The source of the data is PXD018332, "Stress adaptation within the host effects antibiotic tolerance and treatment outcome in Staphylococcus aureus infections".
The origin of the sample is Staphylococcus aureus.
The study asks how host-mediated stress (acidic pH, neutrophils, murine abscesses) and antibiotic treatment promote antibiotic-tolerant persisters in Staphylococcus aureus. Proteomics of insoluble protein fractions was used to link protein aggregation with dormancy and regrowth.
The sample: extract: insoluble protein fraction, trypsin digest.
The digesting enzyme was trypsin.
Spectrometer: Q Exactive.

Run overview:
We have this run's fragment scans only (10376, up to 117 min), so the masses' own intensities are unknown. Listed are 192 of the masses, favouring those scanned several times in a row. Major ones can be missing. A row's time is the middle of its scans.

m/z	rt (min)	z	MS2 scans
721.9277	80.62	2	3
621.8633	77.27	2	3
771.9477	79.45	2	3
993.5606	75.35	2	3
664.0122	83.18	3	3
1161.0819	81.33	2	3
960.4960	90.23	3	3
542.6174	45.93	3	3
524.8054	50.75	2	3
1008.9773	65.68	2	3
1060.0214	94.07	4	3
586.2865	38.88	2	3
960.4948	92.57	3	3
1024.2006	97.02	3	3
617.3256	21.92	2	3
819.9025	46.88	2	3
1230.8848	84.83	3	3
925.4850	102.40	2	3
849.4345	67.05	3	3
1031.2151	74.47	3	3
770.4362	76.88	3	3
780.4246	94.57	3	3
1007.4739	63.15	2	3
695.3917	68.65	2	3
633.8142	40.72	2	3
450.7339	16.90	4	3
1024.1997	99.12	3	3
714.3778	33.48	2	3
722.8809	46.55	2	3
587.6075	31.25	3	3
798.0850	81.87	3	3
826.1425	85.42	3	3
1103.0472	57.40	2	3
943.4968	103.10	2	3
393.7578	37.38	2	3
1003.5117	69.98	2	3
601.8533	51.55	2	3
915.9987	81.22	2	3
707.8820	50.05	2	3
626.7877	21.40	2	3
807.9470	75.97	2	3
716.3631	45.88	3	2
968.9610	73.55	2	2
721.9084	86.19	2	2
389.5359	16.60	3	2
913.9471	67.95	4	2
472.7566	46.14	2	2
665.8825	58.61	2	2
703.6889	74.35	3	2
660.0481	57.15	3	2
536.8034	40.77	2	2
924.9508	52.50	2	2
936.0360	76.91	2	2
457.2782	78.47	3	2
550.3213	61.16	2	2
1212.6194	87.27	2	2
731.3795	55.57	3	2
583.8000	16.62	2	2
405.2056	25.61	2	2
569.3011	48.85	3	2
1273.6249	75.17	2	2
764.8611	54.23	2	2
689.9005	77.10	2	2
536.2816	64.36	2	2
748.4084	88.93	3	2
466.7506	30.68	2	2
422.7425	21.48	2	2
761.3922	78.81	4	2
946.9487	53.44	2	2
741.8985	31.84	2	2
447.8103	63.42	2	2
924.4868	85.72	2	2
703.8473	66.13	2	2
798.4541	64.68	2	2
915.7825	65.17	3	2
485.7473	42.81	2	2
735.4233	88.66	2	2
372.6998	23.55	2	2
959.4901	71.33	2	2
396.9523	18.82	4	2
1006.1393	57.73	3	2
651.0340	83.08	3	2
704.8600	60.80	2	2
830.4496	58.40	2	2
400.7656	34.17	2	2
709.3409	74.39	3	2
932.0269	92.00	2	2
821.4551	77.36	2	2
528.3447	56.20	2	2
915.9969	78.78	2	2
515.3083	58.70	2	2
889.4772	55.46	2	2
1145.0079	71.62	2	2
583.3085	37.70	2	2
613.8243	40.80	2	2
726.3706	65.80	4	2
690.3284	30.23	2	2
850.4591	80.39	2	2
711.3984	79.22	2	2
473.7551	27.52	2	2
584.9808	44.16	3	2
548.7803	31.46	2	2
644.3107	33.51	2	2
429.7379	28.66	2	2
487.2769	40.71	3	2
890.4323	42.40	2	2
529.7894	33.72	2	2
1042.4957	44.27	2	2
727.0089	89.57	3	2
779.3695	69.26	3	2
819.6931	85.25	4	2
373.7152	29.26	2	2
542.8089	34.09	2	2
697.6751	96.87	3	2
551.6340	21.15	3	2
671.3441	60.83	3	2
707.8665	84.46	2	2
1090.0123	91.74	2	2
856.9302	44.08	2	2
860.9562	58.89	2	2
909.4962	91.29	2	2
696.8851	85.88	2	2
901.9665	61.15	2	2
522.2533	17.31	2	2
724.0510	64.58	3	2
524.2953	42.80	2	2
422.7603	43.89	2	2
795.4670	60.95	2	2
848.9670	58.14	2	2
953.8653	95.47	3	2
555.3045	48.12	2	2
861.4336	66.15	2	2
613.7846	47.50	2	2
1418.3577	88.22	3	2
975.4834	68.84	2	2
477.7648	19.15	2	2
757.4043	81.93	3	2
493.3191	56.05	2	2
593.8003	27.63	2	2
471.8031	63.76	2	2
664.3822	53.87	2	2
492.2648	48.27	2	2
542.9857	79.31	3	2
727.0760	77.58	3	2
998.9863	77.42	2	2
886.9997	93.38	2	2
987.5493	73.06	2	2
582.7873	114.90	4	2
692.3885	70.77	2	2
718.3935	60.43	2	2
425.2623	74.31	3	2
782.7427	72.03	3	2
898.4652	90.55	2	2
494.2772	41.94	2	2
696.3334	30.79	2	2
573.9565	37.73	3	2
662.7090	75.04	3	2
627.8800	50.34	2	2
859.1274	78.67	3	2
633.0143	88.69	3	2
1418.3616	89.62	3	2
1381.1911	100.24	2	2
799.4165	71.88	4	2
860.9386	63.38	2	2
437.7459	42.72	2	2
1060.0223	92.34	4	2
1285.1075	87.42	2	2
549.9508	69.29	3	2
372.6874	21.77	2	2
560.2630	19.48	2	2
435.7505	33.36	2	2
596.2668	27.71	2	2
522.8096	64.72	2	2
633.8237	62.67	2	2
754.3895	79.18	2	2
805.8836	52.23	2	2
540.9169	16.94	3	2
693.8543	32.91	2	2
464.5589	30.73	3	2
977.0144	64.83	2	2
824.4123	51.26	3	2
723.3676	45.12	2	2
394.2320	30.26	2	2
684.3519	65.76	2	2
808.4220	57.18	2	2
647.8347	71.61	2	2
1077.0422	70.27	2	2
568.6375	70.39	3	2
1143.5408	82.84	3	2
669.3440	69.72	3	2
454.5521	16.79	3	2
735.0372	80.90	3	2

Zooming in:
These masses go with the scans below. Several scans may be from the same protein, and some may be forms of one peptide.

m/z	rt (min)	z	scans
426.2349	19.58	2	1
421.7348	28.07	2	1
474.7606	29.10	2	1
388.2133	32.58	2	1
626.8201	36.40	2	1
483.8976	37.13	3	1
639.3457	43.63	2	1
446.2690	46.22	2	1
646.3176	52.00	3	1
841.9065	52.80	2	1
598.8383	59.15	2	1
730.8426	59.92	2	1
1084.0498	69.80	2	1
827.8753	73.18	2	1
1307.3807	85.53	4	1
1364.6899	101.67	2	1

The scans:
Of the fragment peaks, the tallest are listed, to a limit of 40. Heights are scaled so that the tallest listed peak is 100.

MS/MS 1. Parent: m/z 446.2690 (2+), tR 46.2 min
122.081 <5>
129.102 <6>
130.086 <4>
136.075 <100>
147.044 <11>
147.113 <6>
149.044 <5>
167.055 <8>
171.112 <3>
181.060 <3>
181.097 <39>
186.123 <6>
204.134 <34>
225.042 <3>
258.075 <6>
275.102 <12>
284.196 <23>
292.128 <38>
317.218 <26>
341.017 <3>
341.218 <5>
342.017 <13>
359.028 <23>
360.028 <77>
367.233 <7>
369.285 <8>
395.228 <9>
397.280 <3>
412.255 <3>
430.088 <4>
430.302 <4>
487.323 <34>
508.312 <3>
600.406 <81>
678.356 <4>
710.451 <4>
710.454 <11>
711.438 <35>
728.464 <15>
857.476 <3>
Best match: YQLGLIGK
Confidence: confident
From: 3'-5' exonuclease DinG (dinG, Q99U34)
Matched peaks: 129.102: y1-H2O | 130.086: y1-NH3 | 136.075: immonium Y | 147.113: y1 | 171.112: int(LG) | 186.123: y2-H2O | 204.134: y2 | 275.102: b2-NH3 | 284.196: int(LGL) | 292.128: b2 | 317.218: y3 | 341.218: int(GLIG) | 397.280: int(LGLI) | 412.255: int(QLGL) | 430.302: y4 | 487.323: y5 | 600.406: y6 | 711.438: y7-NH3 | 728.464: y7

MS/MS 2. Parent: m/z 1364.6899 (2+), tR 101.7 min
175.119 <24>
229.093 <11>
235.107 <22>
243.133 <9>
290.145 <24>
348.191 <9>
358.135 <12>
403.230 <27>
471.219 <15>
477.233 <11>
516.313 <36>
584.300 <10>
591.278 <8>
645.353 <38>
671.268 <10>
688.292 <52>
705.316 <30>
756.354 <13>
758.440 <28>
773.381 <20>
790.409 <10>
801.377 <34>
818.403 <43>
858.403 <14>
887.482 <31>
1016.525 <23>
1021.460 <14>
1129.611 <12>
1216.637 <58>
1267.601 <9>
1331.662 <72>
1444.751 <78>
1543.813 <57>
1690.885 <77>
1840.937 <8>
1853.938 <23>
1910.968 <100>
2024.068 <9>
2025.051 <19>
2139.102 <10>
Best match: YALENNIGYFVIDSLEEIELIDR
Confidence: confident
From: Diaminopimelate decarboxylase (lysA, A0A0H3JRG1)
Matched peaks: 175.119: y1 | 229.093: int(NN) | 235.107: b2 | 243.133: int(LE) | 290.145: y2 | 348.191: b3 | 358.135: int(ENN) | 403.230: y3 | 471.219: int(LENN) | 477.233: b4 | 516.313: y4 | 591.278: b5 | 645.353: y5 | 688.292: b6-NH3 | 705.316: b6 | 758.440: y6 | 790.409: a7 | 801.377: b7-NH3 | 818.403: b7 | 858.403: b8-NH3 | 887.482: y7 | 1016.525: y8 | 1021.460: b9-NH3 | 1129.611: y9 | 1216.637: y10 | 1267.601: b11-NH3 | 1331.662: y11 | 1444.751: y12 | 1543.813: y13 | 1690.885: y14 | 1853.938: y15 | 1910.968: y16 | 2024.068: y17

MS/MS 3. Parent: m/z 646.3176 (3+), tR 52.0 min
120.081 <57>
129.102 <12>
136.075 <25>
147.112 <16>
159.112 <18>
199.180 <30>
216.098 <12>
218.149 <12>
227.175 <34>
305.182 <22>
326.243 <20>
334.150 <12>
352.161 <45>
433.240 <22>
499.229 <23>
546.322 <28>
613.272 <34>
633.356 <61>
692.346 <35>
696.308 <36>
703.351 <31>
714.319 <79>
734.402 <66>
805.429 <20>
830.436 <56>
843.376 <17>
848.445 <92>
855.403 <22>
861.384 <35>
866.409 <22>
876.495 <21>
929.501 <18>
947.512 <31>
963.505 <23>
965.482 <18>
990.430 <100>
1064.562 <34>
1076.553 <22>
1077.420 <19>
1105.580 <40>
Best match: DVHFNTFEVNTSLQSAK
Confidence: confident
From: 3'-5' exonuclease DinG (dinG, Q99U34)
Matched peaks: 120.081: immonium F | 129.102: y1-H2O | 147.112: y1 | 216.098: int(NT) | 218.149: y2 | 305.182: y3 | 334.150: b3-H2O | 352.161: b3 | 433.240: y4 | 499.229: b4 | 546.322: y5 | 613.272: b5 | 633.356: y6 | 696.308: b12 2+ | 714.319: b6 | 734.402: y7 | 830.436: y8-H2O | 843.376: b7-H2O | 848.445: y8 | 861.384: b7 | 929.501: y9-H2O | 947.512: y9 | 990.430: b8 | 1076.553: y10

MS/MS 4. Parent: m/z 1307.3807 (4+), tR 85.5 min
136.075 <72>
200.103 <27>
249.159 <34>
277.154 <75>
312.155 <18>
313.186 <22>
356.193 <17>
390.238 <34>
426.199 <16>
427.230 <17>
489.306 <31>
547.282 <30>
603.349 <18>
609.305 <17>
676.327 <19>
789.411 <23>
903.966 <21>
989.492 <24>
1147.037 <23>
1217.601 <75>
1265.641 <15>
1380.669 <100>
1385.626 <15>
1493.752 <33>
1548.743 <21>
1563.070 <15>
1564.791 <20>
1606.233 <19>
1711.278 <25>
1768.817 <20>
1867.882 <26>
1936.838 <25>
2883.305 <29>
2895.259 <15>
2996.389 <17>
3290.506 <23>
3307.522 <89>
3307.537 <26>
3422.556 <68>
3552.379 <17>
Best match: not identified

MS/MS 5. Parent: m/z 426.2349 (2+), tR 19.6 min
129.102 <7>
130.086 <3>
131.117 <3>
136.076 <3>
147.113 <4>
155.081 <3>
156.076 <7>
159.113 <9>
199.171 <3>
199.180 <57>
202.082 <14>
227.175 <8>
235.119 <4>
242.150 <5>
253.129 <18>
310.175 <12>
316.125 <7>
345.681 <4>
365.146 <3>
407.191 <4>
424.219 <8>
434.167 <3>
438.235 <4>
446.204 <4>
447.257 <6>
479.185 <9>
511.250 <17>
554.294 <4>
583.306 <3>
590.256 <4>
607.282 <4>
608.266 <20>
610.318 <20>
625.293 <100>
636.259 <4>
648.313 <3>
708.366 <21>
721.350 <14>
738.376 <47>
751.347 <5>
Best match: LINSNYK
Confidence: confident
From: 3'-5' exonuclease DinG (dinG, Q99U34)
Matched peaks: 129.102: y1-H2O | 130.086: y1-NH3 | 136.076: immonium Y | 147.113: y1 | 199.180: a2 | 202.082: int(NS) | 227.175: b2 | 310.175: y2 | 316.125: int(NSN) | 365.146: int(SNY) | 407.191: y3-NH3 | 424.219: y3 | 479.185: int(NSNY) | 511.250: y4 | 607.282: y5-H2O | 608.266: y5-NH3 | 625.293: y5 | 721.350: y6-NH3 | 738.376: y6

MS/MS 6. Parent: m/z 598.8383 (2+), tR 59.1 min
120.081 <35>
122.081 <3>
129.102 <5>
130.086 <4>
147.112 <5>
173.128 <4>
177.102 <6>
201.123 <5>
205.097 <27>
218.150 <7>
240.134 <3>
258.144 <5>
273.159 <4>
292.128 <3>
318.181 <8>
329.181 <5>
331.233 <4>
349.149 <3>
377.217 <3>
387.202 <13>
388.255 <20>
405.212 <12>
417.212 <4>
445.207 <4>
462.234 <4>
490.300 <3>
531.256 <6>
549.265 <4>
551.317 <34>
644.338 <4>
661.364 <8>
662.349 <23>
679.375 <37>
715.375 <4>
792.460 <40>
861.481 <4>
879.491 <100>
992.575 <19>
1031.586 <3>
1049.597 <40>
Best match: FGLSIQYGLAK
Confidence: confident
From: Diaminopimelate decarboxylase (lysA, A0A0H3JRG1)
Matched peaks: 120.081: immonium F | 129.102: y1-H2O | 130.086: y1-NH3 | 147.112: y1 | 177.102: a2 | 201.123: y2-NH3 | 205.097: b2 | 218.150: y2 | 240.134: int(GLS-H2O) | 258.144: int(GLS) | 292.128: int(QY) | 318.181: b3 | 329.181: int(SIQ) | 331.233: y3 | 349.149: int(QYG) | 377.217: a4 | 387.202: b4-H2O | 388.255: y4 | 405.212: b4 | 462.234: int(IQYG) | 551.317: y5 | 662.349: y6-NH3 | 679.375: y6 | 792.460: y7 | 861.481: y8-H2O | 879.491: y8 | 992.575: y9 | 1031.586: y10-H2O | 1049.597: y10

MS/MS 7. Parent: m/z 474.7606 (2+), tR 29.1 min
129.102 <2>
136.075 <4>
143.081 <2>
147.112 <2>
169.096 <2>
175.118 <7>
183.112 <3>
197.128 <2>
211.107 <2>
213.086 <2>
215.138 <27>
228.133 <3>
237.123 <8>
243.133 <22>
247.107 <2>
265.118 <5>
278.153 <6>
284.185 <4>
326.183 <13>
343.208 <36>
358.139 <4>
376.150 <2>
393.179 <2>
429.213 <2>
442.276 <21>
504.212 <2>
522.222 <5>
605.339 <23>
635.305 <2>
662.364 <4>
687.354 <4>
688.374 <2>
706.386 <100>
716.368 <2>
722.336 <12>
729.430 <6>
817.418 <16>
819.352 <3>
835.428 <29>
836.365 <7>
Best match: IETYVPAR
Confidence: confident
From: 3'-5' exonuclease DinG (dinG, Q99U34)
Matched peaks: 136.075: immonium Y | 169.096: int(PA) | 175.118: y1 | 197.128: int(VP) | 215.138: a2 | 237.123: int(TY-CO) | 243.133: b2 | 247.107: int(TY-H2O) | 265.118: int(TY) | 326.183: y3-NH3 | 343.208: y3 | 442.276: y4 | 605.339: y5 | 688.374: y6-H2O | 706.386: y6 | 817.418: y7-H2O | 835.428: y7

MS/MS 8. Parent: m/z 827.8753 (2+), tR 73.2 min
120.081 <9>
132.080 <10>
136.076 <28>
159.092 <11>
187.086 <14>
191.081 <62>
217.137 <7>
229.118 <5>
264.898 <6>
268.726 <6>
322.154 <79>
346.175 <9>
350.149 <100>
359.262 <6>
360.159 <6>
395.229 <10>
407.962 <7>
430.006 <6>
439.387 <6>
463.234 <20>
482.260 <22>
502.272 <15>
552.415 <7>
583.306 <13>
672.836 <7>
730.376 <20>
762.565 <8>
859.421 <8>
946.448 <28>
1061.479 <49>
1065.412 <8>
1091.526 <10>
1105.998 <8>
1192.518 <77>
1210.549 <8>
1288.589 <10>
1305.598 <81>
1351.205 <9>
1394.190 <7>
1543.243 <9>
Best match: YWLMDSEFTSTFK
Confidence: confident
From: 3'-5' exonuclease DinG (dinG, Q99U34)
Matched peaks: 120.081: immonium F | 136.076: immonium Y | 159.092: immonium W | 322.154: a2 | 350.149: b2 | 360.159: int(LMD) | 395.229: y3 | 463.234: b3 | 482.260: y4 | 583.306: y5 | 730.376: y6 | 859.421: y7 | 946.448: y8 | 1061.479: y9 | 1192.518: y10 | 1305.598: y11

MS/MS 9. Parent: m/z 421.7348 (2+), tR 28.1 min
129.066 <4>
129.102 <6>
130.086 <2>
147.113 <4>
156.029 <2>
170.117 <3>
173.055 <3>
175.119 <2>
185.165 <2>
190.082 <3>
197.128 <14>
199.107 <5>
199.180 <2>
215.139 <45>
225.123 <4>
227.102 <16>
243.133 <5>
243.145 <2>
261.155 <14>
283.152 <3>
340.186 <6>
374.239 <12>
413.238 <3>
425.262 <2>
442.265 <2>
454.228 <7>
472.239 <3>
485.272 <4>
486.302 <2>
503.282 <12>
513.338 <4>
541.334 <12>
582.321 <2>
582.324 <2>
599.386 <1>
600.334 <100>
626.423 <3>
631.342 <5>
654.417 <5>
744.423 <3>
Best match: EIPEINK
Confidence: confident
From: Diaminopimelate decarboxylase (lysA, A0A0H3JRG1)
Matched peaks: 129.102: y1-H2O | 130.086: y1-NH3 | 147.113: y1 | 199.107: int(PE-CO) | 215.139: a2 | 225.123: b2-H2O | 227.102: int(PE) | 243.133: b2 | 243.145: y2-H2O | 261.155: y2 | 340.186: b3 | 374.239: y3 | 454.228: int(PEIN) | 485.272: y4-H2O | 503.282: y4 | 582.324: y5-H2O | 600.334: y5

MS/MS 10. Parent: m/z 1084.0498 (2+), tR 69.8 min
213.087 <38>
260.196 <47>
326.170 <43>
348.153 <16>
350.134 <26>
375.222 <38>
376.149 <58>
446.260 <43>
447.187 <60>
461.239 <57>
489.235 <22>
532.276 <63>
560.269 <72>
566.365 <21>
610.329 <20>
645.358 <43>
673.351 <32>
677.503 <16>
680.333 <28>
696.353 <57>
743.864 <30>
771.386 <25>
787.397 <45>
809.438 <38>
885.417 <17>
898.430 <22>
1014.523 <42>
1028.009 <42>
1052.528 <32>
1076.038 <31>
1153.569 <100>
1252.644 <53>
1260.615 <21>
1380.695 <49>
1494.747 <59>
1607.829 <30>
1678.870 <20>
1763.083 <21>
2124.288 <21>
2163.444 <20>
Best match: LPDYALNQVTNELSYADIK
Confidence: confident
From: 3'-5' exonuclease DinG (dinG, Q99U34)
Matched peaks: 213.087: int(PD) | 260.196: y2 | 326.170: b3 | 350.134: int(DYA) | 375.222: y3 | 376.149: int(PDY) | 446.260: y4 | 447.187: int(PDYA) | 461.239: a4 | 489.235: b4 | 532.276: a5 | 560.269: b5 | 645.358: a6 | 673.351: b6 | 696.353: y6 | 787.397: b7 | 809.438: y7 | 898.430: b8-NH3 | 1014.523: b9 | 1052.528: y9 | 1153.569: y10 | 1252.644: y11 | 1380.695: y12 | 1494.747: y13 | 1607.829: y14 | 1678.870: y15

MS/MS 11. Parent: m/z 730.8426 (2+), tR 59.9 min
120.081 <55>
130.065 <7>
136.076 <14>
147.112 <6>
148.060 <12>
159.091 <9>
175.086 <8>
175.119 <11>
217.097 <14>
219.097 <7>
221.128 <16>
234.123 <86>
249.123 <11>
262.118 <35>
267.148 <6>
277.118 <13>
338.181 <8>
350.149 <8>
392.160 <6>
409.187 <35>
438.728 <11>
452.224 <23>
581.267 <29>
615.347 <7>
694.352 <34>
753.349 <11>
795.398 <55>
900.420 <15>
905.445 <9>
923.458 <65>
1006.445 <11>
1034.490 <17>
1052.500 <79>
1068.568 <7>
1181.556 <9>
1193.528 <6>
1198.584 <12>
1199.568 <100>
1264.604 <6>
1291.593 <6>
Best match: NFFEQTLENYR
Confidence: confident
From: 3'-5' exonuclease DinG (dinG, Q99U34)
Matched peaks: 120.081: immonium F | 136.076: immonium Y | 175.119: y1 | 234.123: a2 | 249.123: int(FE-CO) | 262.118: b2 | 277.118: int(FE) | 338.181: y2 | 392.160: b3-NH3 | 409.187: b3 | 452.224: y3 | 581.267: y4 | 694.352: y5 | 795.398: y6 | 905.445: y7-H2O | 923.458: y7 | 1034.490: y8-H2O | 1052.500: y8 | 1181.556: y9-H2O | 1199.568: y9

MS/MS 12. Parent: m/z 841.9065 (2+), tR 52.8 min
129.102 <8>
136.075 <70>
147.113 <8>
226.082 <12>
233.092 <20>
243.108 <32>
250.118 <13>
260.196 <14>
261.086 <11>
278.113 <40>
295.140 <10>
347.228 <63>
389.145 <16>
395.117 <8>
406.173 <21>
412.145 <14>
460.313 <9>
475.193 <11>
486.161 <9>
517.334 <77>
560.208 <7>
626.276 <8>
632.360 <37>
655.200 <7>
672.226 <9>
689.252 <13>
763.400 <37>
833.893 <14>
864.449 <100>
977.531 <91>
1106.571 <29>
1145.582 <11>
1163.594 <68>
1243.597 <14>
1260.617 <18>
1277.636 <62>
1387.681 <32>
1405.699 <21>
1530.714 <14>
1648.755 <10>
Best match: YNQNGELTMDGISLK
Confidence: confident
From: Diaminopimelate decarboxylase (lysA, A0A0H3JRG1)
Matched peaks: 129.102: y1-H2O | 136.075: immonium Y | 147.113: y1 | 243.108: int(NQ) | 250.118: a2 | 260.196: y2 | 261.086: b2-NH3 | 278.113: b2 | 347.228: y3 | 389.145: b3-NH3 | 406.173: b3 | 460.313: y4 | 517.334: y5 | 560.208: b5-NH3 | 632.360: y6 | 689.252: b6-NH3 | 763.400: y7 | 864.449: y8 | 977.531: y9 | 1106.571: y10 | 1145.582: y11-H2O | 1163.594: y11 | 1260.617: y12-NH3 | 1277.636: y12 | 1387.681: y13-H2O | 1405.699: y13

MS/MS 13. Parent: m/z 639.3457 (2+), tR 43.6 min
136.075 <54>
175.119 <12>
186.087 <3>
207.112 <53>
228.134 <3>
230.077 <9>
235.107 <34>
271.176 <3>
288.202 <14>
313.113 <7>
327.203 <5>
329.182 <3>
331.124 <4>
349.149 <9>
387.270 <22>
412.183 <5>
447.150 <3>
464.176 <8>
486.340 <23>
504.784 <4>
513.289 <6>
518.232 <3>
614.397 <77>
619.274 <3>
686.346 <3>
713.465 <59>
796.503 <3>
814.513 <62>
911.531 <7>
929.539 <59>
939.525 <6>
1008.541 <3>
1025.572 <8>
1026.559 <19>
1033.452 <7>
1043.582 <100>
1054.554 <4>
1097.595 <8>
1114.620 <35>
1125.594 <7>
Best match: YANDTVQVVLR
Confidence: leaning
Could also be: YANDTVQVVIR (doubtful)
The sequence fits with Ile and with Leu.
From: Diaminopimelate decarboxylase (lysA, A0A0H3JRG1)
Matched peaks for the first candidate: 136.075: immonium Y | 175.119: y1 | 186.087: int(AN) | 207.112: a2 | 228.134: int(VQ) | 230.077: int(ND) | 235.107: b2 | 271.176: y2-NH3 | 288.202: y2 | 313.113: int(NDT-H2O) | 327.203: int(VQV) | 329.182: int(TVQ) | 331.124: int(NDT) | 349.149: b3 | 387.270: y3 | 447.150: b4-NH3 | 464.176: b4 | 486.340: y4 | 513.289: y9-H2O 2+ | 614.397: y5 | 713.465: y6 | 796.503: y7-H2O | 814.513: y7 | 911.531: y8-H2O | 929.539: y8 | 1025.572: y9-H2O | 1026.559: y9-NH3 | 1043.582: y9 | 1097.595: y10-NH3 | 1114.620: y10

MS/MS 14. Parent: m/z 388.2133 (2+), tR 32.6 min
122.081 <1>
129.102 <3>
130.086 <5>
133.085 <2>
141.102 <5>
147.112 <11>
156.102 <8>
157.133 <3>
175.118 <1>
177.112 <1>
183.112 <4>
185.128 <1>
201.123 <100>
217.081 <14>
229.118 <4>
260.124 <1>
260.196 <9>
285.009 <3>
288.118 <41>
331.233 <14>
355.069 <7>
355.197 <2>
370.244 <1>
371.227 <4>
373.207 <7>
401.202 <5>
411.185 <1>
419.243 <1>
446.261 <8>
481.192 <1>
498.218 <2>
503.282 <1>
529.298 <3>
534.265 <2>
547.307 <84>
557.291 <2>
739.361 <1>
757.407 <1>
Best match: DITDAIK
Confidence: confident
From: Diaminopimelate decarboxylase (lysA, A0A0H3JRG1)
Matched peaks: 129.102: y1-H2O | 130.086: y1-NH3 | 147.112: y1 | 157.133: int(AI-CO) | 185.128: int(AI) | 201.123: a2 | 217.081: int(TD) | 229.118: b2 | 260.196: y2 | 288.118: int(TDA) | 331.233: y3 | 401.202: int(ITDA) | 446.261: y4 | 498.218: b5-H2O | 529.298: y5-H2O | 547.307: y5

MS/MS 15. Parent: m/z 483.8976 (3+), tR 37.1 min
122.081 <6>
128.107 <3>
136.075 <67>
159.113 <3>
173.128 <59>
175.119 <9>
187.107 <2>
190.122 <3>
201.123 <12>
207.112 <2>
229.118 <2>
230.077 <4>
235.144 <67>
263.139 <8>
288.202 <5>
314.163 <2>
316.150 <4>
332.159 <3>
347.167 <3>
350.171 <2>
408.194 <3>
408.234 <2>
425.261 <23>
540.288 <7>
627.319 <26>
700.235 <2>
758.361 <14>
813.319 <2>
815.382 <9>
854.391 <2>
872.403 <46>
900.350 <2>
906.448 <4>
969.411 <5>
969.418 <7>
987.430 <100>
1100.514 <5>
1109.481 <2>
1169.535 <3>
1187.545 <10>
Best match: YVSIDGGMSDHIR
Confidence: confident
From: Diaminopimelate decarboxylase (lysA, A0A0H3JRG1)
Matched peaks: 136.075: immonium Y | 159.113: int(VS-CO) | 173.128: int(SI-CO) | 175.119: y1 | 187.107: int(VS) | 201.123: int(SI) | 229.118: int(ID) | 230.077: int(DGG) | 235.144: a2 | 263.139: b2 | 288.202: y2 | 314.163: y5 2+ | 316.150: int(SID) | 332.159: b3-H2O | 350.171: b3 | 408.194: y7 2+ | 408.234: y3-NH3 | 425.261: y3 | 540.288: y4 | 627.319: y5 | 758.361: y6 | 815.382: y7 | 854.391: y8-H2O | 872.403: y8 | 969.418: y9-H2O | 987.430: y9 | 1100.514: y10 | 1169.535: y11-H2O | 1187.545: y11

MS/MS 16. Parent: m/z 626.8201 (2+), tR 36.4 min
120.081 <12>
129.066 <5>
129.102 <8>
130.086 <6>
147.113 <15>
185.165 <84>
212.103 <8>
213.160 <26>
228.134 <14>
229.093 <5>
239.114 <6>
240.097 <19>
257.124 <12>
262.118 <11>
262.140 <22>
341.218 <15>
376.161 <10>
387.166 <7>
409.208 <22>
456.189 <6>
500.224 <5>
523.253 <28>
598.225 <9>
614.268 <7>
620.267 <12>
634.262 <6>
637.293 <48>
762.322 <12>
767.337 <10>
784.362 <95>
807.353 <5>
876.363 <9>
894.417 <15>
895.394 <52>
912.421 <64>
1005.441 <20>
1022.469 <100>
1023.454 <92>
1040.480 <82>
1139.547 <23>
Best match: IVQQFNNFDK
Confidence: confident
From: 3'-5' exonuclease DinG (dinG, Q99U34)
Matched peaks: 120.081: immonium F | 129.102: y1-H2O | 130.086: y1-NH3 | 147.113: y1 | 185.165: a2 | 213.160: b2 | 228.134: int(VQ) | 229.093: int(NN) | 257.124: int(QQ) | 262.118: int(FN) | 262.140: y2 | 341.218: b3 | 376.161: int(FNN) | 409.208: y3 | 523.253: y4 | 620.267: y5-NH3 | 637.293: y5 | 767.337: y6-NH3 | 784.362: y6 | 894.417: y7-H2O | 895.394: y7-NH3 | 912.421: y7 | 1022.469: y8-H2O | 1023.454: y8-NH3 | 1040.480: y8 | 1139.547: y9

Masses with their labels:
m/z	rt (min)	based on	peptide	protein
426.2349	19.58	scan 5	LINSNYK	dinG
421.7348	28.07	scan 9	EIPEINK	lysA
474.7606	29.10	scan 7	IETYVPAR	dinG
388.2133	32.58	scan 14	DITDAIK	lysA
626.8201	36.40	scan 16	IVQQFNNFDK	dinG
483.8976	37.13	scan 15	YVSIDGGMSDHIR	lysA
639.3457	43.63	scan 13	YANDTVQVVLR (I or L uncertain)	lysA
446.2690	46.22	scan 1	YQLGLIGK	dinG
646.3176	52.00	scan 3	DVHFNTFEVNTSLQSAK	dinG
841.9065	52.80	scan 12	YNQNGELTMDGISLK	lysA
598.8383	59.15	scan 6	FGLSIQYGLAK	lysA
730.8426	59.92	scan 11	NFFEQTLENYR	dinG
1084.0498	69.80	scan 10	LPDYALNQVTNELSYADIK	dinG
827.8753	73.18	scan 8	YWLMDSEFTSTFK	dinG
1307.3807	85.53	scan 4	unassigned	-
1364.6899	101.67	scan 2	YALENNIGYFVIDSLEEIELIDR	lysA

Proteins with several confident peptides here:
- Scans 1, 3, 5, 7, 8, 10, 11 and 16: 8 peptides of 3'-5' exonuclease DinG (dinG, Q99U34). These scans cover residues 396-403, 453-479, 670-686, 765-774, 812-824 and 859-876 of its 897 residues.
- Scans 2, 6, 9, 12, 13, 14 and 15: 7 peptides of Diaminopimelate decarboxylase (lysA, A0A0H3JRG1). These scans cover residues 5-19, 115-148, 170-180, 257-263 and 300-319 of its 421 residues.